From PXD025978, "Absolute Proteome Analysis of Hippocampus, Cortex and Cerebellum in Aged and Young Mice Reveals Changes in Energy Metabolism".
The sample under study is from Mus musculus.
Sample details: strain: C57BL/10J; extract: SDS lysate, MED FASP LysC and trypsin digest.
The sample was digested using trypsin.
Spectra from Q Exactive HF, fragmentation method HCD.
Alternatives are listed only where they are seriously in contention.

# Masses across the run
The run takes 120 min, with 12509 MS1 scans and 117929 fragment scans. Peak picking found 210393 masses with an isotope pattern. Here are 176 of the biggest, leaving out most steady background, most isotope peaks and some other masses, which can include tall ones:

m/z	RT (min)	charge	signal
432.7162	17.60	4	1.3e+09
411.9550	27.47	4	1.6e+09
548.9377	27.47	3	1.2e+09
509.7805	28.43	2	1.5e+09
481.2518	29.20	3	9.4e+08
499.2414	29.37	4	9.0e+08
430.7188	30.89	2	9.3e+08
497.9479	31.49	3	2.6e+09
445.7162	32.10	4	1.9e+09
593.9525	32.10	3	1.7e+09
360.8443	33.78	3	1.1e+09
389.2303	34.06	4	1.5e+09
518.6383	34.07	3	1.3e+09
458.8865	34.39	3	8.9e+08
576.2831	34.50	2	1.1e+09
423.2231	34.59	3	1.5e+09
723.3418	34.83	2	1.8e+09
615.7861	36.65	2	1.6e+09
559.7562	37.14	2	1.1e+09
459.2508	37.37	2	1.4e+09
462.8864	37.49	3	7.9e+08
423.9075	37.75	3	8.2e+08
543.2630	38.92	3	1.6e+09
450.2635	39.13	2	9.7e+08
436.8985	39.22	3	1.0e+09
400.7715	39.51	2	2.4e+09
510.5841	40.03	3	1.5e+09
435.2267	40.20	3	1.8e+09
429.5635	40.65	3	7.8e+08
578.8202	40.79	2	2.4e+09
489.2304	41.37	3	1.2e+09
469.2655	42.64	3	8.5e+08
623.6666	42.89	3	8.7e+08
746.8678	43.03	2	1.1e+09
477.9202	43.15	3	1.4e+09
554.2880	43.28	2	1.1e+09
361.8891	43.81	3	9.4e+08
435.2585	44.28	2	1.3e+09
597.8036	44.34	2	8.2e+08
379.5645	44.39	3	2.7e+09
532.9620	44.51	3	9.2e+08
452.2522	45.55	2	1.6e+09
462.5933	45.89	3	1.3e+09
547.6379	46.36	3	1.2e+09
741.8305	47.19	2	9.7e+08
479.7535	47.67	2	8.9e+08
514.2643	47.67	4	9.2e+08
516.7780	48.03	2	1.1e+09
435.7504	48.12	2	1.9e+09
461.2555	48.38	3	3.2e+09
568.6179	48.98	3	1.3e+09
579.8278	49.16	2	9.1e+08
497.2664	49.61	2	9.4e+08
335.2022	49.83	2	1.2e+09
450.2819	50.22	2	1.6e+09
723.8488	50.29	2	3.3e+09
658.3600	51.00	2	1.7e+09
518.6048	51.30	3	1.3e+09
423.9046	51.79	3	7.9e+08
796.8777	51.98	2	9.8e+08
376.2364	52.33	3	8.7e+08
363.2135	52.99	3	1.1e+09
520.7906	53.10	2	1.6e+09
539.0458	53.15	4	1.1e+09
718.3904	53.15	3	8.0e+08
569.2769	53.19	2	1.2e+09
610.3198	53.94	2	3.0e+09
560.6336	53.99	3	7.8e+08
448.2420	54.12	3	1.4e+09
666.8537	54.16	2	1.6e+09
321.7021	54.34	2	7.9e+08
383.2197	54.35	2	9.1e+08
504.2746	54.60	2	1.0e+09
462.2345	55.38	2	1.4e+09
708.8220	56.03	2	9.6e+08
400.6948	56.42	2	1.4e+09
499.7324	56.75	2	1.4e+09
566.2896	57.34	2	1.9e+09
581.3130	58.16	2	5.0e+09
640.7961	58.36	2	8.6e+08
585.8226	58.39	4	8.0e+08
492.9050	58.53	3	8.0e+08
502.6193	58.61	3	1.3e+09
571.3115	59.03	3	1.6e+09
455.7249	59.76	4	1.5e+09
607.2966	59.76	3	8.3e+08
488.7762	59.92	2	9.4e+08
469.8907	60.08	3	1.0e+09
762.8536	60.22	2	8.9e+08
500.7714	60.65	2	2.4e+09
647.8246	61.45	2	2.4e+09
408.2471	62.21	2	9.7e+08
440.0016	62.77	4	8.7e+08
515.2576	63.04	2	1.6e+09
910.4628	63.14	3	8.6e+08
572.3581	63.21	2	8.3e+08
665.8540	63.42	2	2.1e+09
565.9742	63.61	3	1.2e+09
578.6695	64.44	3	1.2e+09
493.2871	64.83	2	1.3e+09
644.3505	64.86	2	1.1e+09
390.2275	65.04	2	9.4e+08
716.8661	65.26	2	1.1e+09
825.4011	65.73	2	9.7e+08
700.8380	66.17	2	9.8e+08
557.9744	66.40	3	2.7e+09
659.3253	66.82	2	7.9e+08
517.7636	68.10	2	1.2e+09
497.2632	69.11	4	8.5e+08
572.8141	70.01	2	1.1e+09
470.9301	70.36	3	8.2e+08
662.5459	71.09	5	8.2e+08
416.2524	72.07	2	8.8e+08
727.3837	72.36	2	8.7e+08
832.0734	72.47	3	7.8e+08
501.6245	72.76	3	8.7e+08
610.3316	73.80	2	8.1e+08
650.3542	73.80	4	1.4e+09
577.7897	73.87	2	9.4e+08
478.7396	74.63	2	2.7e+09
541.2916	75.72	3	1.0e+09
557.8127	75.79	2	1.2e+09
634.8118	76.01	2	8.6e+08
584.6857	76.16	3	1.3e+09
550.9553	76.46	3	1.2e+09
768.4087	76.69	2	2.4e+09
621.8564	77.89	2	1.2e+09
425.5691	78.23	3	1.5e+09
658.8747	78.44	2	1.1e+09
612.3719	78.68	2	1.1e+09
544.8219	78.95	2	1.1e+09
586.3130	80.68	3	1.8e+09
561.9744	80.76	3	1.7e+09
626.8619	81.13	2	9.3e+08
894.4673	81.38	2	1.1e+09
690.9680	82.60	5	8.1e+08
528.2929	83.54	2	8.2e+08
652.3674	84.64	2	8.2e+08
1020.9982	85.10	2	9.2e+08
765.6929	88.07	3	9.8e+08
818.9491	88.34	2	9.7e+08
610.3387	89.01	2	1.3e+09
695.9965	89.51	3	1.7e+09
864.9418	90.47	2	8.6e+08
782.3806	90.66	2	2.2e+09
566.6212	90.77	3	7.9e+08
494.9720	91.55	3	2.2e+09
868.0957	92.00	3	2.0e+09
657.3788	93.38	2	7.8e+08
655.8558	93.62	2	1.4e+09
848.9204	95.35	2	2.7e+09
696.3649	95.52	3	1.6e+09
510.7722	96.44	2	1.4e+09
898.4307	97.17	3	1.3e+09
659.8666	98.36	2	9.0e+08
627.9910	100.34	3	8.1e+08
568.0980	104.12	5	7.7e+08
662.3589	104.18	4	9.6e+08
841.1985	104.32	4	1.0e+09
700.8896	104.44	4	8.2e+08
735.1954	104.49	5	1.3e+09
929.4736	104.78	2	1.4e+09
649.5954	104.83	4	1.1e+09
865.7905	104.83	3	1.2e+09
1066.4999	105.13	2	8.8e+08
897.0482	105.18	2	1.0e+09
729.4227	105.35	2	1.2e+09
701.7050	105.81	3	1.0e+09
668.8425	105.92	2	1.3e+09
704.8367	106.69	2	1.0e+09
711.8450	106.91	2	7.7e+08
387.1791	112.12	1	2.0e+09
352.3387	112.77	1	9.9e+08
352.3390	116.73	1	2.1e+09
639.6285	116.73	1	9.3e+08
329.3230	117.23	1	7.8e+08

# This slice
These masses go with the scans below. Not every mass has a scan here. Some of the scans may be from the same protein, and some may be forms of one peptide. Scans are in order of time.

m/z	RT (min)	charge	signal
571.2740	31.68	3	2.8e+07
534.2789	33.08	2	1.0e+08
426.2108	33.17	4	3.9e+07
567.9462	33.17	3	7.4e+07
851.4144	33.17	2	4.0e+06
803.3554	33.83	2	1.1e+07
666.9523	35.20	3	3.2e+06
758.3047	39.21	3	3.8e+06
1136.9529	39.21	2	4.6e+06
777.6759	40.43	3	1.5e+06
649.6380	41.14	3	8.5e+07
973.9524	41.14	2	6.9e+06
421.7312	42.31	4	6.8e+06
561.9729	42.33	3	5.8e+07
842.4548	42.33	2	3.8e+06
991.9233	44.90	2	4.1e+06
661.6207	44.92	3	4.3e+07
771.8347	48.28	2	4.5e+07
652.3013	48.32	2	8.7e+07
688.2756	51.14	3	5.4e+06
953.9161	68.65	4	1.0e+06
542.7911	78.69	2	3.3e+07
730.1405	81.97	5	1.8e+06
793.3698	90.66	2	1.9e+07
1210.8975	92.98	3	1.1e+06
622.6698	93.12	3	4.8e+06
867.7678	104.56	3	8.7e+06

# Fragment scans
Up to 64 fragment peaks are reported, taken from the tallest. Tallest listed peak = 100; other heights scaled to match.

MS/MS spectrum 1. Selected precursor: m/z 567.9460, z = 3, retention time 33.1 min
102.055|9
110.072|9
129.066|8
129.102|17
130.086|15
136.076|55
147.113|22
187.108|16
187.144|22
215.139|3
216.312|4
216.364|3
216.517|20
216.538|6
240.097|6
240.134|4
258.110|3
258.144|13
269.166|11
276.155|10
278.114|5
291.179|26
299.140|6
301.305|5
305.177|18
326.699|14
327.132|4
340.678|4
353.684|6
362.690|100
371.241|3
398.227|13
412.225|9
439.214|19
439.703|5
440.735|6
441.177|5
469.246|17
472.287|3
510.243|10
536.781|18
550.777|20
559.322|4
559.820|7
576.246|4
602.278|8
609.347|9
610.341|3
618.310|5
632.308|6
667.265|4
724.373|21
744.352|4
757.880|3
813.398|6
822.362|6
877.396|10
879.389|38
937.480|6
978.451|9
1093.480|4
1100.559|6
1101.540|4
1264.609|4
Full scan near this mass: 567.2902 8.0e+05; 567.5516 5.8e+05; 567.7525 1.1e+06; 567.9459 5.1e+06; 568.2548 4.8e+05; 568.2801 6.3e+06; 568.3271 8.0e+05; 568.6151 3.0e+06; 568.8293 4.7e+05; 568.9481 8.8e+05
Fragment matches:
ion	m/z
y1 +K	147.113
y2 +E	276.155
y3 +Y	439.214
y4 +Y	602.278
y6 +GY	822.362
y7 +G	879.389
y8 +V	978.451
y9 +D	1093.480
y12²⁺ +RTH	744.352
b2 +TI	215.139
b3 +R	371.241
b4 +T	472.287
b5 +H	609.347
b5²⁺	305.177
b6 +D	724.373
b6²⁺	362.690
b7²⁺ +V	412.225
b8²⁺ +G	440.735
b9 +G	937.480
b9²⁺	469.246
b10²⁺ +Y	550.777
b11²⁺ +Y	632.308
y1-H2O	129.102
y1-NH3	130.086
y2-H2O	258.144
b6-H2O²⁺	353.684
a2	187.144
int GGY	278.114
int YY-CO	299.140
int YY	327.132
int GGYY	441.177
int RTHD	510.243
imm. E	102.055
imm. H	110.072
imm. Y	136.076
Top hit: TIRTHDVGGYYYEK (99%)
From: Microtubule-associated protein 1B (Map1b, P14873)

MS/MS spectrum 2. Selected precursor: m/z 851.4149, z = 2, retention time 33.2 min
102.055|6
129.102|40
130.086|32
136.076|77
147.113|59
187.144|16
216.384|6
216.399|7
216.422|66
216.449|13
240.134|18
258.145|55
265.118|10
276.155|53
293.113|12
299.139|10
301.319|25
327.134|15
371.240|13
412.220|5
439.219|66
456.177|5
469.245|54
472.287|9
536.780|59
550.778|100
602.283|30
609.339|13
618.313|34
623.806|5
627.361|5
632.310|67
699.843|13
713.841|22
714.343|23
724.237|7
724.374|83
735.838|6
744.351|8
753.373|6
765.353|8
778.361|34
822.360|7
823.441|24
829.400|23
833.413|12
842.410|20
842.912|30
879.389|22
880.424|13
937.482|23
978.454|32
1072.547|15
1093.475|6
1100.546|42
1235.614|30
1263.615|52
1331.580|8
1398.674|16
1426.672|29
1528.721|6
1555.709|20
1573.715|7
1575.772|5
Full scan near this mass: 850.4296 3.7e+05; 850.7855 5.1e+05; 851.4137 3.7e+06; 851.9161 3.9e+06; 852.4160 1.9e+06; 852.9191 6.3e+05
Same neutral mass as scan 1, in a different charge state and at about the same time. The peaks in common include scan 1's y2, y3, y4, y6, y7, y8, y9 and y12²⁺.
Fragment matches:
ion	m/z
y1 +K	147.113
y2 +E	276.155
y3 +Y	439.219
y4 +Y	602.283
y5 +Y	765.353
y6 +G	822.360
y7 +G	879.389
y8 +V	978.454
y9 +D	1093.475
y11 +TH	1331.580
y12²⁺ +R	744.351
b3 +TIR	371.240
b4 +T	472.287
b5 +H	609.339
b6 +D	724.374
b7 +V	823.441
b7²⁺	412.220
b9 +GG	937.482
b9²⁺	469.245
b10 +Y	1100.546
b10²⁺	550.778
b11 +Y	1263.615
b11²⁺	632.310
b12 +Y	1426.672
b12²⁺	713.841
b13 +E	1555.709
b13²⁺	778.361
y1-H2O	129.102
y1-NH3	130.086
y2-H2O	258.145
y12-NH3²⁺	735.838
b11-NH3²⁺	623.806
a2	187.144
a10	1072.547
a11	1235.614
a12	1398.674
prec-H2O²⁺	842.410
prec-NH3²⁺	842.912
int YE-CO	265.118
int YE	293.113
int YY-CO	299.139
int YY	327.134
int YYE	456.177
imm. E	102.055
imm. Y	136.076
b12²⁺ isotope	714.343
Top hit: TIRTHDVGGYYYEK (99%)
From: Microtubule-associated protein 1B (Map1b, P14873)

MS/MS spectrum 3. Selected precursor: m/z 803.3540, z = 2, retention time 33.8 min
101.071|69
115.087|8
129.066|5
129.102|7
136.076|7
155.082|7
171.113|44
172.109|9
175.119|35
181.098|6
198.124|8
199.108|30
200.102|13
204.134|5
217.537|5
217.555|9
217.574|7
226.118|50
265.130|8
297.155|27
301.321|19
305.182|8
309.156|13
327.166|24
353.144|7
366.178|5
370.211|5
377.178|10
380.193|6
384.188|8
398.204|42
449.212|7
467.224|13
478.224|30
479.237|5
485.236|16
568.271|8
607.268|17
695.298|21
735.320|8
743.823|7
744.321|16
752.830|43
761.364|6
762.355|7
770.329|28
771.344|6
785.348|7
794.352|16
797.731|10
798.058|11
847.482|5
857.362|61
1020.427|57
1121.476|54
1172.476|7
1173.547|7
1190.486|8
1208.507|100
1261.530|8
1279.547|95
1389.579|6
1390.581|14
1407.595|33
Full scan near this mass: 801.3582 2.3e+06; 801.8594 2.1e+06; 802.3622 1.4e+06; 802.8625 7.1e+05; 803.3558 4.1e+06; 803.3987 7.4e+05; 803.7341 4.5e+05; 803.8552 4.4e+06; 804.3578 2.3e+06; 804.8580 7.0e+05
Fragment matches:
ion	m/z
y1 +R	175.119
y3 +SD	377.178
y4 +T	478.224
y5 +E	607.268
y6 +Y	770.329
y7 +S	857.362
y8 +Y	1020.427
y9 +T	1121.476
y10 +S	1208.507
y11 +A	1279.547
y12 +Q	1407.595
y13²⁺ +P	752.830
b2 +TP	199.108
b3 +Q	327.166
b4 +A	398.204
b5 +S	485.236
y10-H2O	1190.486
y11-H2O	1261.530
y12-H2O	1389.579
y12-NH3	1390.581
y12-H2O²⁺	695.298
y13-H2O²⁺	743.823
y13-NH3²⁺	744.321
b2-H2O	181.098
b3-H2O	309.156
b4-H2O	380.193
b5-H2O	467.224
b6-H2O	568.271
a2	171.113
a4	370.211
prec-H2O²⁺	794.352
int QA-CO	172.109
int PQ-CO	198.124
int QA	200.102
int PQ	226.118
int PQA	297.155
int PQAS	384.188
imm. Q	101.071
imm. Y	136.076
Top hit: TPQASTYSYETSDR (99%)
From: Microtubule-associated protein 1B (Map1b, P14873)

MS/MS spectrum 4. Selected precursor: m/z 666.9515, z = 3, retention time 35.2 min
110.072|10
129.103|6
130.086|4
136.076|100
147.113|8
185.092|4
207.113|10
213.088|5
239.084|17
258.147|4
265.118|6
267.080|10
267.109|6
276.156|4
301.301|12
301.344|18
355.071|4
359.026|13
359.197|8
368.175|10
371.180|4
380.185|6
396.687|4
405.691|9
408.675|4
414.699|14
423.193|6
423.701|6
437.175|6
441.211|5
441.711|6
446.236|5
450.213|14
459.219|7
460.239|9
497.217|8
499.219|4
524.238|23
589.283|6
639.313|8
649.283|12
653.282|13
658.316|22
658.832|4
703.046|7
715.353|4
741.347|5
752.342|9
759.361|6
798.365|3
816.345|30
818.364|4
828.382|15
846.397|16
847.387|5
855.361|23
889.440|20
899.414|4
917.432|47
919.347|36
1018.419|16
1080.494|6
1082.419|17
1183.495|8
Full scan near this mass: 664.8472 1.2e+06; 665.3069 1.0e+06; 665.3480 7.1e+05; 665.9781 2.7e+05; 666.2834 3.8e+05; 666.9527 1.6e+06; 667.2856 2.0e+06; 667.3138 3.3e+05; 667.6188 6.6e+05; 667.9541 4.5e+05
Fragment matches:
ion	m/z
y1 +K	147.113
y2 +E	276.156
y3 +M(+15.99)	423.193
y4 +T	524.238
y5 +E	653.282
y6 +Y	816.345
y6²⁺	408.675
y7 +C	919.347
y8 +Y	1082.419
b4	446.236
b6 +PD	658.316
b7 +T	759.361
b7²⁺	380.185
b8 +S	846.397
b8²⁺	423.701
b9 +A	917.432
b9²⁺	459.219
b10 +Y	1080.494
b11 +C	1183.495
y1-H2O	129.103
y1-NH3	130.086
y2-H2O	258.147
y4-CH4SO	460.239
y5-CH4SO	589.283
y6-CH4SO	752.342
y8-CH4SO	1018.419
b2-H2O	185.092
b7-H2O	741.347
b7-H2O²⁺	371.180
b8-H2O	828.382
b8-H2O²⁺	414.699
b9-H2O	899.414
b9-H2O²⁺	450.213
a9	889.440
int PD	213.088
int YC-CO	239.084
int YC	267.080
imm. Y	136.076
Top hit: TTRSPDTSAYCYETM(+15.99)EK (99%)
From: Microtubule-associated protein 1B (Map1b, P14873)

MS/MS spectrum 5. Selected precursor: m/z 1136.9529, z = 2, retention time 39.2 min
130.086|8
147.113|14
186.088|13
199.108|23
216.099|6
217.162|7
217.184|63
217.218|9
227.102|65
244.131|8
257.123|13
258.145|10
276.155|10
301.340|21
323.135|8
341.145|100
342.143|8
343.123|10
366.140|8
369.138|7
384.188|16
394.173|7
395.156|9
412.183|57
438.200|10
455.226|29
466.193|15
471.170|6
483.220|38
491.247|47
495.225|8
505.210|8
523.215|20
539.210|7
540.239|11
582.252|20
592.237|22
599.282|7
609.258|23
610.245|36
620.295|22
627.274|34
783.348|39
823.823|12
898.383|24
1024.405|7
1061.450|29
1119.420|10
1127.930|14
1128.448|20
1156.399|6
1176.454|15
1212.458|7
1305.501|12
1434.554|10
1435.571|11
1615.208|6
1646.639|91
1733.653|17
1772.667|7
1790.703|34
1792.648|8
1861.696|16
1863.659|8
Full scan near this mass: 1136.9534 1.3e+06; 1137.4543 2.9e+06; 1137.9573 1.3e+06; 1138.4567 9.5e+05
Fragment matches:
ion	m/z
y1 +K	147.113
y2 +E	276.155
y4 +SQ	491.247
y5 +E	620.295
y6 +Y	783.348
y7 +D	898.383
y8 +Y	1061.450
y9 +D	1176.454
y10 +E	1305.501
y11 +E	1434.554
y13 +PD	1646.639
y13²⁺	823.823
y14 +S	1733.653
y15 +G	1790.703
y16 +A	1861.696
b2 +PE	227.102
b3 +N	341.145
b4 +A	412.183
b5 +A	483.220
b6 +G	540.239
b7 +S	627.274
b12	1212.458
y1-NH3	130.086
y2-H2O	258.145
y15-H2O	1772.667
b3-H2O	323.135
b4-H2O	394.173
b4-NH3	395.156
b5-NH3	466.193
b6-NH3	523.215
b7-H2O	609.258
b7-NH3	610.245
a2	199.108
a4	384.188
a5	455.226
a7	599.282
prec-H2O²⁺	1127.930
prec-NH3²⁺	1128.448
int NA	186.088
int SQ	216.099
int NAA	257.123
int PDEE	471.170
Top hit: PENAAGSPDEEDYDYESQEK (99%)
From: Microtubule-associated protein 1B (Map1b, P14873)

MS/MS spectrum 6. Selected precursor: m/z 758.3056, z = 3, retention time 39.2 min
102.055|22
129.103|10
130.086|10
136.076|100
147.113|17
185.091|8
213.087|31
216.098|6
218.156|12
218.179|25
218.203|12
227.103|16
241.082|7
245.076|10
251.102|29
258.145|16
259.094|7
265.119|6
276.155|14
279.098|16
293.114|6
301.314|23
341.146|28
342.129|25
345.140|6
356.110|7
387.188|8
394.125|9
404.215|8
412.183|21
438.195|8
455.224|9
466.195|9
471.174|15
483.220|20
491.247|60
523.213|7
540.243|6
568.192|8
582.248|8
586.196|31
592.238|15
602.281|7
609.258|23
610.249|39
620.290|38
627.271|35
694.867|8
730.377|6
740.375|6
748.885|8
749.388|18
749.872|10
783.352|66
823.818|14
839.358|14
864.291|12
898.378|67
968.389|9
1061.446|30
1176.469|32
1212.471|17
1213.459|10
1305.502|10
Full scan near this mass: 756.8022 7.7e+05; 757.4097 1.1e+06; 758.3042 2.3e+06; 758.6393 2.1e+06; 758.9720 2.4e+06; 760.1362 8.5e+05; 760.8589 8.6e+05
Same neutral mass as scan 5, at another charge and at about the same time. Shared peaks include that scan's y4, y5, y6, y7, y8, y9, y10 and y13²⁺.
Fragment matches:
ion	m/z
y1 +K	147.113
y2 +E	276.155
y3 +Q	404.215
y4 +S	491.247
y5 +E	620.290
y6 +Y	783.352
y7 +D	898.378
y8 +Y	1061.446
y9 +D	1176.469
y10 +E	1305.502
y13²⁺ +PDE	823.818
b2 +PE	227.103
b3 +N	341.146
b4 +A	412.183
b5 +A	483.220
b6 +G	540.243
b7 +S	627.271
b9 +PD	839.358
b10 +E	968.389
b12 +ED	1212.471
y1-H2O	129.103
y1-NH3	130.086
y2-H2O	258.145
y3-NH3	387.188
y5-H2O	602.281
b5-NH3	466.195
b6-NH3	523.213
b7-H2O	609.258
b7-NH3	610.249
a5	455.224
int SP	185.091
int PD	213.087
int SQ	216.098
int EE-H2O	241.082
int DE	245.076
int DY-CO	251.102
int EE	259.094
int YE-CO	265.119
int DY	279.098
int YE	293.114
int PDE	342.129
int ESQ	345.140
int DYD	394.125
int PDEE	471.174
int PDEED	586.196
imm. E	102.055
imm. Y	136.076
Top hit: PENAAGSPDEEDYDYESQEK (99%)
From: Microtubule-associated protein 1B (Map1b, P14873)

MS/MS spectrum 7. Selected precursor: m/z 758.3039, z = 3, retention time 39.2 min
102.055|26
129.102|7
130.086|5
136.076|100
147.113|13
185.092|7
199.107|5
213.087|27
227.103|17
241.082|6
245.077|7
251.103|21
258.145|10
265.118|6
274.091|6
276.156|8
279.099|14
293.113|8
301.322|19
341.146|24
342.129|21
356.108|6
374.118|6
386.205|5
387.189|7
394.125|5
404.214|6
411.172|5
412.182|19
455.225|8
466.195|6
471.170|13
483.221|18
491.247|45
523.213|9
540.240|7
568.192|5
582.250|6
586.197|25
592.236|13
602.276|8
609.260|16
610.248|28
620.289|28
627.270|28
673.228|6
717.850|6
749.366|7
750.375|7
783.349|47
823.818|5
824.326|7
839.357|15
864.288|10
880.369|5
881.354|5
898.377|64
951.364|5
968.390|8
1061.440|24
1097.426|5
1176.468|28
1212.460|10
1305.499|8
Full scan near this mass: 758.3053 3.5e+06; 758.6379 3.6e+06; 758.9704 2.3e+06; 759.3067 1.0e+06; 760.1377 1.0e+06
Same neutral mass as scan 5, in a different charge state and at about the same time. Recurring here: that scan's y4, y5, y6, y7, y8, y9, y10 and y13²⁺.
Fragment matches:
ion	m/z
y1 +K	147.113
y2 +E	276.156
y3 +Q	404.214
y4 +S	491.247
y5 +E	620.289
y6 +Y	783.349
y7 +D	898.377
y8 +Y	1061.440
y9 +D	1176.468
y10 +E	1305.499
y13²⁺ +PDE	823.818
b2 +PE	227.103
b3 +N	341.146
b4 +A	412.182
b5 +A	483.221
b6 +G	540.240
b7 +S	627.270
b9 +PD	839.357
b10 +E	968.390
b11 +E	1097.426
b12 +D	1212.460
y1-H2O	129.102
y1-NH3	130.086
y2-H2O	258.145
y3-H2O	386.205
y3-NH3	387.189
y5-H2O	602.276
y7-H2O	880.369
y7-NH3	881.354
b5-NH3	466.195
b6-NH3	523.213
b7-H2O	609.260
b7-NH3	610.248
b10-NH3	951.364
a2	199.107
a5	455.225
int SP	185.092
int PD	213.087
int DE	245.077
int DY-CO	251.103
int YE-CO	265.118
int DY	279.099
int YE	293.113
int PDE	342.129
int DEE-H2O	356.108
int DEE	374.118
int DYD	394.125
int PDEE	471.170
int PDEED	586.197
imm. E	102.055
imm. Y	136.076
y13²⁺ isotope	824.326
Top hit: PENAAGSPDEEDYDYESQEK (99%)
From: Microtubule-associated protein 1B (Map1b, P14873)

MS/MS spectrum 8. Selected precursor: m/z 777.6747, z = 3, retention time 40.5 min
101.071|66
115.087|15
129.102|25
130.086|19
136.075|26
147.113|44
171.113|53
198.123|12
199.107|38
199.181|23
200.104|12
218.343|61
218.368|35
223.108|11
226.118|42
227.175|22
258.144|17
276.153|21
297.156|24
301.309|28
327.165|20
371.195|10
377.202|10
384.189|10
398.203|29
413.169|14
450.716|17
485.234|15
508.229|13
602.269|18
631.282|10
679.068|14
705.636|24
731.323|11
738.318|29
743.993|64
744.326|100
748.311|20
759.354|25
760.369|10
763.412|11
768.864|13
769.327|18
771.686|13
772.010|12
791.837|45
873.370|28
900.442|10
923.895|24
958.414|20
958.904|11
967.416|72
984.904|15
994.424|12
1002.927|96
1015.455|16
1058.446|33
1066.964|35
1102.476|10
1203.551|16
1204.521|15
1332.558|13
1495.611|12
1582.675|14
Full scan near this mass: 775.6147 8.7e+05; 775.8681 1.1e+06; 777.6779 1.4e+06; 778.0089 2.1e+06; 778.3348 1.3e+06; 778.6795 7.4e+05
Relative to scan 3, this peptide measures about 725.31 Da heavier. The peaks in common include that scan's b2, b3, b4 and b5. Shifted by that mass: that scan's y1 to 900.442 (y7 here), y3 to 1102.476 (y9 here), y4 to 1203.551 (y10 here), y5 to 1332.558 (y11 here), y6 to 1495.611 (y12 here).
Fragment matches:
ion	m/z
y1 +K	147.113
y2 +E	276.153
y3 +T	377.202
y6 +CYT	744.326
y7 +R	900.442
y7²⁺	450.716
y8 +D	1015.455
y8²⁺	508.229
y9 +S	1102.476
y10 +T	1203.551
y10²⁺	602.269
y11 +E	1332.558
y12 +Y	1495.611
y12²⁺	748.311
y13 +S	1582.675
y13²⁺	791.837
y14²⁺ +Y	873.370
y15²⁺ +T	923.895
y16²⁺ +S	967.416
y17²⁺ +A	1002.927
y18²⁺ +Q	1066.964
y19³⁺ +P	743.993
b2 +TP	199.107
b3 +Q	327.165
b4 +A	398.203
b5 +S	485.234
y1-H2O	129.102
y1-NH3	130.086
y2-H2O	258.144
y16-H2O²⁺	958.414
y16-NH3²⁺	958.904
y17-NH3²⁺	994.424
y18-NH3²⁺	1058.446
b7-H2O	731.323
a2	171.113
prec-NH3³⁺	772.010
int PQ-CO	198.123
int QA	200.104
int PQ	226.118
int PQA	297.156
int PQAS	384.189
imm. Q	101.071
imm. Y	136.075
Top hit: TPQASTYSYETSDRCYTTEK (99%)
From: Microtubule-associated protein 1B (Map1b, P14873)

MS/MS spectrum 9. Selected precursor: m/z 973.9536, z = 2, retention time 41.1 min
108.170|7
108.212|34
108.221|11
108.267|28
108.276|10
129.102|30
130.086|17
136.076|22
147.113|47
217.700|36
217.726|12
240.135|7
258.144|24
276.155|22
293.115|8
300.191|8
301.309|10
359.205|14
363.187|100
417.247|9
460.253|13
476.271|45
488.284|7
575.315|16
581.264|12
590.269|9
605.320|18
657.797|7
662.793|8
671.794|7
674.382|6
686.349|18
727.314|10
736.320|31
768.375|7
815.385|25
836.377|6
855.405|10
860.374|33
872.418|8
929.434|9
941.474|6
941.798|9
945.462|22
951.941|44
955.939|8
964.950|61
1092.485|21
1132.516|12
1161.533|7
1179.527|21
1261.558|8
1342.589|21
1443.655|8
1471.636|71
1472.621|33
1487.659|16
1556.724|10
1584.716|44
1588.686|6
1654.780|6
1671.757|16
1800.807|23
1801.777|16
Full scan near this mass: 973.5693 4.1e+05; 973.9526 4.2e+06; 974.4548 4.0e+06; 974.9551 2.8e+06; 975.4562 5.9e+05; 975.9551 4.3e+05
Fragment matches:
ion	m/z
y1 +K	147.113
y2 +E	276.155
y3 +S	363.187
y4 +I	476.271
y5 +E	605.320
y6 +Y	768.375
y7 +S	855.405
y10 +GGY	1132.516
y11 +E	1261.558
y13 +PE	1487.659
y14 +T	1588.686
b3 +TTR	359.205
b4 +T	460.253
b6 +PE	686.349
b7 +E	815.385
b8 +G	872.418
b9 +G	929.434
b10 +Y	1092.485
b11 +S	1179.527
b11²⁺	590.269
b12 +Y	1342.589
b12²⁺	671.794
b13 +E	1471.636
b13²⁺	736.320
b14 +I	1584.716
b15 +S	1671.757
b15²⁺	836.377
b16 +E	1800.807
y1-H2O	129.102
y1-NH3	130.086
y2-H2O	258.144
b11-H2O	1161.533
b11-H2O²⁺	581.264
b12-H2O²⁺	662.793
b13-H2O²⁺	727.314
a14	1556.724
prec-H2O²⁺	964.950
int YE	293.115
imm. Y	136.076
Top hit: TTRTPEEGGYSYEISEK (99%)
From: Microtubule-associated protein 1B (Map1b, P14873)

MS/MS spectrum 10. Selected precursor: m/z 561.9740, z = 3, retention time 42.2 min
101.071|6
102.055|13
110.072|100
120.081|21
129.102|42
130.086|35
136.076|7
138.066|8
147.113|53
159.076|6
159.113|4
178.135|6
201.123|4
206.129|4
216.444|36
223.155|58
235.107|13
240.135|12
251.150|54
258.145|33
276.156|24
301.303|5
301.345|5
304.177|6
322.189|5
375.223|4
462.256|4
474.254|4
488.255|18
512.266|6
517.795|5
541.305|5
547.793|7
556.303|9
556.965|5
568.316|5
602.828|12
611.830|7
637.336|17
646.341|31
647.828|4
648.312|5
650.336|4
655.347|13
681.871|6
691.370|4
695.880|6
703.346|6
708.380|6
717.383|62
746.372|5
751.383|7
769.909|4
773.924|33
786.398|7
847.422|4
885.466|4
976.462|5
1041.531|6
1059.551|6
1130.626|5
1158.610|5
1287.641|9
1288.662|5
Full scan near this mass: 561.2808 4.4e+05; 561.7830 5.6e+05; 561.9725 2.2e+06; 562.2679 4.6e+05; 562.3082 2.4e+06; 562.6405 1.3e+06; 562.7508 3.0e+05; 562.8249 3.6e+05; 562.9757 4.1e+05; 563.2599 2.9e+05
Fragment matches:
ion	m/z
y1 +K	147.113
y2 +E	276.156
y3 +V	375.223
y4 +S	462.256
y6 +TS	650.336
y7 +T	751.383
y12²⁺	681.871
y13²⁺ +A	717.383
y14²⁺ +L	773.924
b2 +HL	251.150
b3 +A	322.189
b9²⁺	517.795
b10²⁺ +T	568.316
b11²⁺ +S	611.830
b12²⁺ +S	655.347
y1-H2O	129.102
y1-NH3	130.086
y2-H2O	258.145
y13-H2O²⁺	708.380
b3-H2O	304.177
b11-H2O²⁺	602.828
b12-H2O²⁺	646.341
b13-H2O²⁺	695.880
a2	223.155
imm. E	102.055
imm. H	110.072
Top hit: HLALNRDLTTSSVEK (99%)
From: Microtubule-associated protein 1B (Map1b, P14873)

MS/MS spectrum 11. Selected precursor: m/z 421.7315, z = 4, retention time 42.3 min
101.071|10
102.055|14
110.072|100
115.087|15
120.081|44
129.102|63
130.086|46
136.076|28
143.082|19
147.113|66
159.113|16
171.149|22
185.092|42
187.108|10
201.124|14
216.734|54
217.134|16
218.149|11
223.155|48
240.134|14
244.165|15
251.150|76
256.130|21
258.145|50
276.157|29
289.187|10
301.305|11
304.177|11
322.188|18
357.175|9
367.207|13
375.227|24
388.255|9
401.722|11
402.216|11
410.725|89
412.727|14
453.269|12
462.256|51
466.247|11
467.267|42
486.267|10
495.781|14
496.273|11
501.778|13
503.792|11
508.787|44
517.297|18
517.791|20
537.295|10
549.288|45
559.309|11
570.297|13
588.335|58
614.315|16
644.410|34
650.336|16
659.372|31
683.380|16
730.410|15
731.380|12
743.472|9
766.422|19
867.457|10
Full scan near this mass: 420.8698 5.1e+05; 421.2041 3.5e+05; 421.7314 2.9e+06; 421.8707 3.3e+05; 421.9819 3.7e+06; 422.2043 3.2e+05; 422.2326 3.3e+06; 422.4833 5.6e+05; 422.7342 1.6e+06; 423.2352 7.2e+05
Same neutral mass as scan 10, in a different charge state and at about the same time. The peaks in common include that scan's b2, b3, b9²⁺, y1, y2, y3, y4 and y6.
Fragment matches:
ion	m/z
y1 +K	147.113
y2 +E	276.157
y3 +V	375.227
y4 +S	462.256
y5 +S	549.288
y6 +T	650.336
b2 +HL	251.150
b3 +A	322.188
b7²⁺	410.725
b8²⁺ +L	467.267
b9²⁺ +T	517.791
y1-H2O	129.102
y1-NH3	130.086
y2-H2O	258.145
b3-H2O	304.177
b7-H2O²⁺	401.722
b7-NH3²⁺	402.216
b9-H2O²⁺	508.787
b10-H2O²⁺	559.309
a2	223.155
int SV-CO	159.113
int SV	187.108
int RDLT	486.267
imm. E	102.055
imm. H	110.072
Top hit: HLALNRDLTTSSVEK (99%)
From: Microtubule-associated protein 1B (Map1b, P14873)

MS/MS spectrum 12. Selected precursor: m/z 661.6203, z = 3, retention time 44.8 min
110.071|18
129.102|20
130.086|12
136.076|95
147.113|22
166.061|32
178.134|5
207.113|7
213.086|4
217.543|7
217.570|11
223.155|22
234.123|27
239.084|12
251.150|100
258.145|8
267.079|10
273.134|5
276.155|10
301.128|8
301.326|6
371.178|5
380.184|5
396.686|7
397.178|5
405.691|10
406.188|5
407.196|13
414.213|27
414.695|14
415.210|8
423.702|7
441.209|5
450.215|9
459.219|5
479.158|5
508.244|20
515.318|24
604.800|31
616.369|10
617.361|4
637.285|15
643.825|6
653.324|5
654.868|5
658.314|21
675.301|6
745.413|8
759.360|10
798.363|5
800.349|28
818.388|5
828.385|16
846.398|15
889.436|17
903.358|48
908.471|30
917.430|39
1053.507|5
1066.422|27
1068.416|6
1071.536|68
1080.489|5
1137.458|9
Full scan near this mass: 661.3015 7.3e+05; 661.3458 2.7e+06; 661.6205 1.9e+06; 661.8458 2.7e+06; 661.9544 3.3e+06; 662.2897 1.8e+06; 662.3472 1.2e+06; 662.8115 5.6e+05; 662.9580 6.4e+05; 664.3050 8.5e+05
Compared with scan 4, the neutral mass is about 15.99 Da lighter. Recurring here: scan 4's b7²⁺, b8, b8²⁺, b9, b9²⁺, b10, y1 and y2. Shifted by that mass: that scan's y3 to 407.196, y4 to 508.244, y5 to 637.285, y6 to 800.349, y7 to 903.358.
Fragment matches:
ion	m/z
y1 +K	147.113
y2 +E	276.155
y3 +M	407.196
y4 +T	508.244
y5 +E	637.285
y6 +Y	800.349
y7 +C	903.358
y8 +Y	1066.422
y9 +A	1137.458
b6	658.314
b7 +T	759.360
b7²⁺	380.184
b8 +S	846.398
b8²⁺	423.702
b9 +A	917.430
b9²⁺	459.219
b10 +Y	1080.489
y1-H2O	129.102
y1-NH3	130.086
y2-H2O	258.145
b7-H2O²⁺	371.178
b8-H2O	828.385
b8-H2O²⁺	414.695
b9-H2O²⁺	450.215
a9	889.436
int PD	213.086
int YC-CO	239.084
int YC	267.079
imm. Y	136.076
Top hit: TTRSPDTSAYCYETMEK (99%)
From: Microtubule-associated protein 1B (Map1b, P14873)
Probable second peptide in the scan: LHYYETPTGIK, 2+, precursor 661.34. Ions: b2 251.150, b3 414.213, y5 515.318, y6 616.369, y7 745.413, y8 908.471, y9 1071.536

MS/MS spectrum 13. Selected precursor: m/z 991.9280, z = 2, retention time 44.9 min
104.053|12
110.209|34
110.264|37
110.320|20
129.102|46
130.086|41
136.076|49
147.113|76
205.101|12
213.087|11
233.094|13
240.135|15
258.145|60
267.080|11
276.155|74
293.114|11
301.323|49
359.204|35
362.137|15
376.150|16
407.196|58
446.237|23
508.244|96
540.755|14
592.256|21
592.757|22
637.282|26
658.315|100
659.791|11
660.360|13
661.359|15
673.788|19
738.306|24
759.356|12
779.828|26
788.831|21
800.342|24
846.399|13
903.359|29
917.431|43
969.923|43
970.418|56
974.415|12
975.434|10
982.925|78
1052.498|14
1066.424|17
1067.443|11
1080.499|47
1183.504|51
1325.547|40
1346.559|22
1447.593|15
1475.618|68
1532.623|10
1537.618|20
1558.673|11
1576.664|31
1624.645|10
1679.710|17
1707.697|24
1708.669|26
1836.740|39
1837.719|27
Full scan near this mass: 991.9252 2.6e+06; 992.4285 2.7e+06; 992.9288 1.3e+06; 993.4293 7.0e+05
The same neutral mass as scan 12, at another charge and at about the same time. The peaks in common include scan 12's y1, y2, y3, y4, y5, y6, y7 and y8.
Fragment matches:
ion	m/z
y1 +K	147.113
y2 +E	276.155
y3 +M	407.196
y4 +T	508.244
y5 +E	637.282
y6 +Y	800.342
y7 +C	903.359
y8 +Y	1066.424
y11 +TSA	1325.547
y13 +PD	1537.618
y14 +S	1624.645
b3 +TTR	359.204
b4 +S	446.237
b6 +PD	658.315
b7 +T	759.356
b8 +S	846.399
b9 +A	917.431
b10 +Y	1080.499
b10²⁺	540.755
b11 +C	1183.504
b11²⁺	592.256
b12 +Y	1346.559
b12²⁺	673.788
b13 +E	1475.618
b13²⁺	738.306
b14 +T	1576.664
b14²⁺	788.831
b15 +M	1707.697
b16 +E	1836.740
y1-H2O	129.102
y1-NH3	130.086
y2-H2O	258.145
b14-H2O²⁺	779.828
a10	1052.498
a15	1679.710
prec-H2O²⁺	982.925
int TM-CO	205.101
int PD	213.087
int TM	233.094
int YC	267.080
int YE	293.114
int ETM	362.137
imm. M	104.053
imm. Y	136.076
b11²⁺ isotope	592.757
Top hit: TTRSPDTSAYCYETMEK (99%)
From: Microtubule-associated protein 1B (Map1b, P14873)

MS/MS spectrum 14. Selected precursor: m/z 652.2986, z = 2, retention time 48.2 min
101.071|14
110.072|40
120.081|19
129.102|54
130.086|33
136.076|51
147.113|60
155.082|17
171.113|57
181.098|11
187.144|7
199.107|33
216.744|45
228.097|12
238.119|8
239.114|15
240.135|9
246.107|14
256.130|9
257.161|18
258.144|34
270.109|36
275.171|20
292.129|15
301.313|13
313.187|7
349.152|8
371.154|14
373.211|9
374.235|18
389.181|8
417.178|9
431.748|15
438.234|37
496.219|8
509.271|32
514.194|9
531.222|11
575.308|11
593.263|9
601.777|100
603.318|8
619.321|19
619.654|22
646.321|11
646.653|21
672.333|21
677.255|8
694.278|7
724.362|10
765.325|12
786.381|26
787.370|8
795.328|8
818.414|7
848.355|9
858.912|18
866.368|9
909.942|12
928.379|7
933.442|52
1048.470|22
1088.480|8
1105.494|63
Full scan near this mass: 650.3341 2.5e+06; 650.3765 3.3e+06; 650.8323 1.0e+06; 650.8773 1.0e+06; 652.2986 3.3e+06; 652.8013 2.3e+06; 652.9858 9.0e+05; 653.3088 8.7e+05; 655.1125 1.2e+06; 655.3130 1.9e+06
Fragment matches:
ion	m/z
y1 +K	147.113
y2 +Q	275.171
y3 +Y	438.234
y4 +A	509.271
y5 +Y	672.333
y6 +N	786.381
y7 +F	933.442
y8 +D	1048.470
y9 +G	1105.494
y10²⁺ +P	601.777
b2 +TP	199.107
b3 +G	256.130
b4 +D	371.154
b7 +FNY	795.328
b8 +A	866.368
y1-H2O	129.102
y1-NH3	130.086
y2-H2O	257.161
y2-NH3	258.144
y10-NH3²⁺	593.263
b2-H2O	181.098
b3-H2O	238.119
b8-H2O	848.355
a2	171.113
int PG	155.082
int PGD	270.109
int YQ	292.129
int NYA	349.152
int PGDF	417.178
int FNYA	496.219
int PGDFN	531.222
int PGDFNY	694.278
imm. Q	101.071
imm. F	120.081
imm. Y	136.076
Top hit: TPGDFNYAYQK (99%)
From: Microtubule-associated protein 1B (Map1b, P14873)

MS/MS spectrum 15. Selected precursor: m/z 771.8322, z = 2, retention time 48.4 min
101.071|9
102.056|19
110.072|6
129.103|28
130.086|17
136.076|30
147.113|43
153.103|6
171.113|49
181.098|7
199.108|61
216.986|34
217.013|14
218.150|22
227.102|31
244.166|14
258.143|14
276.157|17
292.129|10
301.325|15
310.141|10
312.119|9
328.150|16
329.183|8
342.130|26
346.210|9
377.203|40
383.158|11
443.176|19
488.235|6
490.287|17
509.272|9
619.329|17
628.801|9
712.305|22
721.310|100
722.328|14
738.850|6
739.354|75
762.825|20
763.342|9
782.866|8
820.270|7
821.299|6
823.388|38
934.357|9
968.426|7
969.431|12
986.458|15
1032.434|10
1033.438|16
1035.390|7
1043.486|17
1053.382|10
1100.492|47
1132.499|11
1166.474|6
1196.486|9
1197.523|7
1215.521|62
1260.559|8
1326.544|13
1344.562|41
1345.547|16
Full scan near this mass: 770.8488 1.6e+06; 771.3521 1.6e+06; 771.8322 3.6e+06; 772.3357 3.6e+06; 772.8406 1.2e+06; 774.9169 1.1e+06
Fragment matches:
ion	m/z
y1 +K	147.113
y2 +E	276.157
y3 +T	377.203
y4 +I	490.287
y5 +E	619.329
y7 +TC	823.388
y8 +Y	986.458
y10 +GG	1100.492
y11 +D	1215.521
y12 +E	1344.562
y13²⁺ +P	721.310
b2 +TP	199.108
b3 +E	328.150
b4 +D	443.176
b10	1053.382
b11 +I	1166.474
y1-H2O	129.103
y1-NH3	130.086
y2-H2O	258.143
y8-NH3	969.431
y12-H2O	1326.544
y13-H2O²⁺	712.305
b2-H2O	181.098
b3-H2O	310.141
a2	171.113
prec-H2O²⁺	762.825
int PE	227.102
int PED	342.130
imm. E	102.056
imm. Y	136.076
Top hit: TPEDGGYTCEITEK (99%)
From: Microtubule-associated protein 1B (Map1b, P14873)

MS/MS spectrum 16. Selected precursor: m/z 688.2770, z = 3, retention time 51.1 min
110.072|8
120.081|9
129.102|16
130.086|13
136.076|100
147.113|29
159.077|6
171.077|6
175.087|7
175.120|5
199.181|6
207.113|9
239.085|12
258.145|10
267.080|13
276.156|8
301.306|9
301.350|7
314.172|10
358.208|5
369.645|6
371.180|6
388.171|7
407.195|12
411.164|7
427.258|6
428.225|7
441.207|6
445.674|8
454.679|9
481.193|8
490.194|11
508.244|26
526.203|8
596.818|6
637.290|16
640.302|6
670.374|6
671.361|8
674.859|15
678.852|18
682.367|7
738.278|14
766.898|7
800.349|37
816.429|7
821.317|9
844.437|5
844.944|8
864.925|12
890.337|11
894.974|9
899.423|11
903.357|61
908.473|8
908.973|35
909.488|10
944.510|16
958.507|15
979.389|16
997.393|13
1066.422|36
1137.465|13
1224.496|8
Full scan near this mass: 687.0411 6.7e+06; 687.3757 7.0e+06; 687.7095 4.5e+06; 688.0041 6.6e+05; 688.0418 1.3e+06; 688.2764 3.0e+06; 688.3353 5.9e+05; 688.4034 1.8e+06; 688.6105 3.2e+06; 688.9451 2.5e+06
Relative to scan 13, this peptide measures about 79.97 Da heavier. Shared peaks include that scan's y1, y2, y3, y4, y5, y6, y7 and y8. Shifted by that mass: scan 13's b4 to 526.203, b6 to 738.278, b9 to 997.393.
Fragment matches:
ion	m/z
y1 +K	147.113
y2 +E	276.156
y3 +M	407.195
y4 +T	508.244
y5 +E	637.290
y6 +Y	800.349
y7 +C	903.357
y8 +Y	1066.422
y9 +A	1137.465
y10 +S	1224.496
b4	526.203
b6 +PD	738.278
b6²⁺	369.645
b9 +TSA	997.393
y1-H2O	129.102
y1-NH3	130.086
y2-H2O	258.145
b4-H3PO4	428.225
b6-H3PO4	640.302
b7-H2O	821.317
b7-H3PO4²⁺	371.180
b7-H2O²⁺	411.164
b8-H2O²⁺	454.679
b9-H3PO4	899.423
b9-H2O	979.389
b9-H2O²⁺	490.194
int SA	159.077
int YC-CO	239.085
int YC	267.080
imm. Y	136.076
Top hit: TTRS(+79.97)PDTSAYCYETMEK (75%) or TT(+79.97)RSPDTSAYCYETMEK (15%) or T(+79.97)TRSPDTSAYCYETMEK (5%)
From: Microtubule-associated protein 1B (Map1b, P14873)

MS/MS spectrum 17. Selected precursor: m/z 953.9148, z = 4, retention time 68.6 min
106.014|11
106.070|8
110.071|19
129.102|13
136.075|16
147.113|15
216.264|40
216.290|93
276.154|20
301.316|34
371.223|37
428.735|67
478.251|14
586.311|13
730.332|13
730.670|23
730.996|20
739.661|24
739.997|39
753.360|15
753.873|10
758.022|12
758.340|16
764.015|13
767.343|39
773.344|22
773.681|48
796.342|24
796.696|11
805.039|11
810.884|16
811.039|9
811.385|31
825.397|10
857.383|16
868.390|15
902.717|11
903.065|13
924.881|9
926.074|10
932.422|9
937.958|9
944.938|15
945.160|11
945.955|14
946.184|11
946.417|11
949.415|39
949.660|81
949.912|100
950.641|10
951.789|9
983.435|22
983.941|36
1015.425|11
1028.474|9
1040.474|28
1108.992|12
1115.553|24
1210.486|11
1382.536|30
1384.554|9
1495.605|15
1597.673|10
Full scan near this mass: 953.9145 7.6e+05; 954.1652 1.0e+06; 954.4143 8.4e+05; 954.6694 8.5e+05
Fragment matches:
ion	m/z
y1 +K	147.113
y2 +E	276.154
y4 +TT	478.251
y7 +SYE	857.383
y10 +CSY	1210.486
y12 +GD	1382.536
y13 +L	1495.605
b6²⁺	371.223
b7²⁺ +D	428.735
b13²⁺	753.360
b14²⁺ +D	810.884
b17²⁺ +TED	983.435
b19²⁺ +GG	1040.474
b20²⁺ +H	1108.992
b20³⁺	739.661
b21³⁺ +T	773.344
b22³⁺ +L	811.039
b24³⁺ +GD	868.390
b25³⁺ +C	902.717
y1-H2O	129.102
prec-H2O⁴⁺	949.415
prec-NH3⁴⁺	949.660
imm. H	110.071
imm. Y	136.075
b20³⁺ isotope	739.997
b21³⁺ isotope	773.681
prec-NH3⁴⁺ isotope	949.912
b17²⁺ isotope	983.941
Top hit: SRRLLDDISNGYDDTEDGGHTLGDCSYSYETTEK (90%)
From: Microtubule-associated protein 1B (Map1b, P14873)

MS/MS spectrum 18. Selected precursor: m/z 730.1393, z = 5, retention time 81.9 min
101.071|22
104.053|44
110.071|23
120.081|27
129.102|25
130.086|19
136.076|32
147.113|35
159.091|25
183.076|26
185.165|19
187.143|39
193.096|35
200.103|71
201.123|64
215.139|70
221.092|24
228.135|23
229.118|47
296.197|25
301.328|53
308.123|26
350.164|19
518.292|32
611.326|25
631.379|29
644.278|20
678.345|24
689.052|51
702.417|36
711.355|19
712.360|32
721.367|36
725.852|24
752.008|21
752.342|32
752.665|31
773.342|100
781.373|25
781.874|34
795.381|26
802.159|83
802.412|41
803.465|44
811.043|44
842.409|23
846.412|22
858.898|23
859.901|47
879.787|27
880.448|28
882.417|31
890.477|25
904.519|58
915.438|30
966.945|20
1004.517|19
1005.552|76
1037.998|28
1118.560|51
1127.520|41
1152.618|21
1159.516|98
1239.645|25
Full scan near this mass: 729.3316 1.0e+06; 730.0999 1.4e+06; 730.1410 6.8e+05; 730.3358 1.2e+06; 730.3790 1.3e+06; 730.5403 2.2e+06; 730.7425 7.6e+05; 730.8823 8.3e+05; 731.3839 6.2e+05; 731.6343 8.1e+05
Fragment matches:
ion	m/z
y1 +K	147.113
y18²⁺	1159.516
y18³⁺	773.342
y19³⁺ +I	811.043
y21³⁺ +TL	882.417
y22³⁺ +V	915.438
b2 +AQ	200.103
b6	644.278
y1-H2O	129.102
y1-NH3	130.086
b2-NH3	183.076
imm. Q	101.071
imm. M	104.053
imm. H	110.071
imm. Y	136.076
imm. W	159.091
Top hit: AQWGSNMQVTLIPTHDSEVM(+15.99)REWYQETHEK (60%)
From: Microtubule-associated protein 1B (Map1b, P14873), if the peptide is right

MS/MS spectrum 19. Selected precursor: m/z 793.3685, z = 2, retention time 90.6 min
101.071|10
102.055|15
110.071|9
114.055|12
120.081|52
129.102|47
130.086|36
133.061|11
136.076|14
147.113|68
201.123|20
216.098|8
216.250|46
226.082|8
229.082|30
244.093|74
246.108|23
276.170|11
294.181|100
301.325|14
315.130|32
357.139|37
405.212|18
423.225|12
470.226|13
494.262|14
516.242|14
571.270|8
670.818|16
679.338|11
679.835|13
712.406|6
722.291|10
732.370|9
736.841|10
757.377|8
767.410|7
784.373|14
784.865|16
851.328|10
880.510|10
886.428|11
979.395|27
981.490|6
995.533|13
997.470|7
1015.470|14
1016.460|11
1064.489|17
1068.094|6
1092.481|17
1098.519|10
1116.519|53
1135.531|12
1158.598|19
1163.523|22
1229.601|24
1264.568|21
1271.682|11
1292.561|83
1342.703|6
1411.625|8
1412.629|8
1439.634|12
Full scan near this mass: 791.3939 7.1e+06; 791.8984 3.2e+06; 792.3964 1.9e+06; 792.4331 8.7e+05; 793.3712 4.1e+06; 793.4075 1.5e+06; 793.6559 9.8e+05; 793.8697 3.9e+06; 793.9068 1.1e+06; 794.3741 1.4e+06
Fragment matches:
ion	m/z
y1 +K	147.113
y2 +F	294.181
y3 +E	423.225
y9	1015.470
b2 +QD	244.093
b5 +VDL	571.270
b8 +CLV	886.428
b11 +SSC	1163.523
b12 +E	1292.561
b13 +F	1439.634
y1-H2O	129.102
y1-NH3	130.086
y2-H2O	276.170
y3-H2O	405.212
b2-H2O	226.082
a1	101.071
a2	216.098
a13	1411.625
prec-H2O²⁺	784.373
prec-NH3²⁺	784.865
imm. E	102.055
imm. F	120.081
a13 isotope	1412.629
Top hit: QDVDLCLVSSCEFK (90%)
From: Microtubule-associated protein 1B (Map1b, P14873)

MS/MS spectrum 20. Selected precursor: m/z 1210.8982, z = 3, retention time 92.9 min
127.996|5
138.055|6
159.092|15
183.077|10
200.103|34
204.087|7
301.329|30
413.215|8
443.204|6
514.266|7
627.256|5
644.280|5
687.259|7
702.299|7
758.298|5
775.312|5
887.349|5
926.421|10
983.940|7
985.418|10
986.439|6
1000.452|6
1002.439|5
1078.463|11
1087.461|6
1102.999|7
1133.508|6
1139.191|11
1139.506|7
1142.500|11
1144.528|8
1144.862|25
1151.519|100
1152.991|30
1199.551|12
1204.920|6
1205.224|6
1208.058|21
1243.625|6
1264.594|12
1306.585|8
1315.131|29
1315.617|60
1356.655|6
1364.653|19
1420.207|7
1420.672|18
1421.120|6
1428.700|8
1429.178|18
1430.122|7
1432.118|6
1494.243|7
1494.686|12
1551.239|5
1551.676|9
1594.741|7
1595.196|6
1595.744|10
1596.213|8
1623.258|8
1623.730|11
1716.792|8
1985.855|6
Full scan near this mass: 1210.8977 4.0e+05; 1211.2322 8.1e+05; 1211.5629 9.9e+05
Fragment matches:
ion	m/z
y3 +HEK	413.215
y4 +T	514.266
y14²⁺	926.421
y15²⁺ +D	983.940
y17²⁺ +TH	1102.999
y18²⁺ +P	1151.519
y19²⁺ +I	1208.058
y20²⁺ +L	1264.594
y21²⁺ +T	1315.131
y22²⁺ +V	1364.653
y23²⁺ +Q	1428.700
y25²⁺ +NM	1551.239
y26²⁺ +S	1594.741
y27²⁺ +G	1623.258
y28³⁺ +W	1144.528
b2 +AQ	200.103
b4 +WG	443.204
b6 +SN	644.280
b7 +M	775.312
b9 +QV	1002.439
b25²⁺	1494.686
y18-H2O²⁺	1142.500
y21-NH3²⁺	1306.585
b2-NH3	183.077
b6-NH3	627.256
b7-NH3	758.298
b9-NH3	985.418
b11-NH3	1199.551
prec-NH3³⁺	1205.224
imm. W	159.092
y28³⁺ isotope	1144.862
Top hit: AQWGSNMQVTLIPTHDSEVMREWYQETHEK (99%)
From: Microtubule-associated protein 1B (Map1b, P14873)

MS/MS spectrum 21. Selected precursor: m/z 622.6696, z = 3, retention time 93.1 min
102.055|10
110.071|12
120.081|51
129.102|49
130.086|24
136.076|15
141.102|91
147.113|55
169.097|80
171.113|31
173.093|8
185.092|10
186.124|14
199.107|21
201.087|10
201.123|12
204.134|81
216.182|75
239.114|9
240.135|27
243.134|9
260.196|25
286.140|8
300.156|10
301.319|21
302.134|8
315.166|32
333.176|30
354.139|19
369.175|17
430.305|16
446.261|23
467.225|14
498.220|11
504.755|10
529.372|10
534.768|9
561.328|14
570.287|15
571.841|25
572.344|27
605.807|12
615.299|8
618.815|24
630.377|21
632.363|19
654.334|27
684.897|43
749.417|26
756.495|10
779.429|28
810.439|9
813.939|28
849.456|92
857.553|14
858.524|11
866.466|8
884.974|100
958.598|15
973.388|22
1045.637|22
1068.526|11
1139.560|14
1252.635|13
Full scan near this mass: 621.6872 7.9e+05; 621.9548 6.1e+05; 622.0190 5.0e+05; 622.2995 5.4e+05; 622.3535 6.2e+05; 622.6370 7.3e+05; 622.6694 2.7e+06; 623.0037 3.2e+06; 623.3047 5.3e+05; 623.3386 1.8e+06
Fragment matches:
ion	m/z
y1 +K	147.113
y2 +G	204.134
y3 +E	333.176
y4 +L	446.261
y6 +AL	630.377
y13²⁺	684.897
y14²⁺ +E	749.417
y15²⁺ +E	813.939
y16²⁺ +A	849.456
y17²⁺ +A	884.974
b2 +PA	169.097
b3 +A	240.135
b4 +E	369.175
b5 +E	498.220
b10²⁺	504.755
b12²⁺ +LD	618.815
b13²⁺ +A	654.334
y1-H2O	129.102
y1-NH3	130.086
y2-H2O	186.124
y3-H2O	315.166
a2	141.102
int AV	171.113
int AE-CO	173.093
int PS	185.092
int AE	201.087
int LE	243.134
int LDA	300.156
imm. E	102.055
Top hit: PAAEEPSRAVLDALLEGK (99%)
From: Microtubule-associated protein 1B (Map1b, P14873)

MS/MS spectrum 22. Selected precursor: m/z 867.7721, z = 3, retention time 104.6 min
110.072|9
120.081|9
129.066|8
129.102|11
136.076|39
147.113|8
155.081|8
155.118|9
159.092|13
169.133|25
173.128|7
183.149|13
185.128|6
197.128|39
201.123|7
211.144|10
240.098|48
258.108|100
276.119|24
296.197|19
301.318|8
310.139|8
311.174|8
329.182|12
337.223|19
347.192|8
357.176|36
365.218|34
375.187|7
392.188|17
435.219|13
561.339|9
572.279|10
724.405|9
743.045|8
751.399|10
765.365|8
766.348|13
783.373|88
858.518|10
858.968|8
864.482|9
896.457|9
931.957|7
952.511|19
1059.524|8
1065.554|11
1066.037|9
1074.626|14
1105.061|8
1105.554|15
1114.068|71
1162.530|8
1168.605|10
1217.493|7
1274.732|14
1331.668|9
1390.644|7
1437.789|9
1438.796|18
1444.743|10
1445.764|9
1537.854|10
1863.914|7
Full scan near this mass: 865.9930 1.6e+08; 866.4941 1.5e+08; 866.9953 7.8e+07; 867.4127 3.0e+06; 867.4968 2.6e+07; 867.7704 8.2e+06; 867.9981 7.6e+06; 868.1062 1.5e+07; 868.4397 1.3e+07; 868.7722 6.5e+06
Fragment matches:
ion	m/z
y1 +K	147.113
y4 +SNS	435.219
y5 +H	572.279
y7 +PN	783.373
y7²⁺	392.188
y8 +I	896.457
y9 +Y	1059.524
y10 +C	1162.530
y12 +DL	1390.644
y16²⁺	931.957
y20²⁺	1114.068
b3 +SST	276.119
b4 +V	375.187
y1-H2O	129.102
y7-H2O	765.365
y7-NH3	766.348
y20-H2O²⁺	1105.061
y20-NH3²⁺	1105.554
b3-H2O	258.108
b4-H2O	357.176
a4	347.192
int PG	155.081
int VP-CO	169.133
int TV-CO	173.128
int LP-CO	183.149
int VP	197.128
int TV	201.123
int LP	211.144
int PPGL	365.218
int PPGLPV	561.339
imm. H	110.072
imm. Y	136.076
Top hit: SSTVPPGLPVYLDLCYIPNHSNSK (99%)
From: Microtubule-associated protein 1B (Map1b, P14873)

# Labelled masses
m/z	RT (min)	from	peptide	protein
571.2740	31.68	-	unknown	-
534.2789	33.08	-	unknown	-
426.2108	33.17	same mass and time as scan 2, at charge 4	TIRTHDVGGYYYEK	Map1b
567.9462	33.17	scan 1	TIRTHDVGGYYYEK	Map1b
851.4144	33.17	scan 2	TIRTHDVGGYYYEK	Map1b
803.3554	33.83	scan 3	TPQASTYSYETSDR	Map1b
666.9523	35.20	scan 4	TTRSPDTSAYCYETM(+15.99)EK	Map1b
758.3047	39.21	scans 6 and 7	PENAAGSPDEEDYDYESQEK	Map1b
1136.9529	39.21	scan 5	PENAAGSPDEEDYDYESQEK	Map1b
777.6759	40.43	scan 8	TPQASTYSYETSDRCYTTEK	Map1b
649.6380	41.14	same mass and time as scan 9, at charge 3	TTRTPEEGGYSYEISEK	Map1b
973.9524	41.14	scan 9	TTRTPEEGGYSYEISEK	Map1b
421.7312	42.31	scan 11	HLALNRDLTTSSVEK	Map1b
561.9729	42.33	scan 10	HLALNRDLTTSSVEK	Map1b
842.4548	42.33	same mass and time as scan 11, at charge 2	HLALNRDLTTSSVEK	Map1b
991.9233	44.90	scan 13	TTRSPDTSAYCYETMEK	Map1b
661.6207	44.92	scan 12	TTRSPDTSAYCYETMEK	Map1b
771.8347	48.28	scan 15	TPEDGGYTCEITEK	Map1b
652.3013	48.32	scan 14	TPGDFNYAYQK	Map1b
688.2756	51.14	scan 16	TTRS(+79.97)PDTSAYCYETMEK (site uncertain)	Map1b
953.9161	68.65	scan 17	SRRLLDDISNGYDDTEDGGHTLGDCSYSYETTEK	Map1b
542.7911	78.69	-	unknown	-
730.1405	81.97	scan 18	AQWGSNMQVTLIPTHDSEVM(+15.99)REWYQETHEK (uncertain)	Map1b, if the peptide is right
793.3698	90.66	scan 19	QDVDLCLVSSCEFK	Map1b
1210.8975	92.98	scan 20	AQWGSNMQVTLIPTHDSEVMREWYQETHEK	Map1b
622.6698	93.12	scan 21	PAAEEPSRAVLDALLEGK	Map1b
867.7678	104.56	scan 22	SSTVPPGLPVYLDLCYIPNHSNSK	Map1b

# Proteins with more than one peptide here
- Scans 1, 2, 3, 4, 5, 6, 7, 8, 9, 10, 11, 12, 13, 14, 15, 16, 17, 19, 20, 21 and 22: 14 peptides of Microtubule-associated protein 1B (Map1b, P14873). These scans cover residues 1840-1854, 1860-1904, 1928-1958, 1976-2009, 2027-2043, 2047-2066, 2074-2087, 2343-2366 and 2388-2435 of its 2464 residues. Scan 18 may belong here too.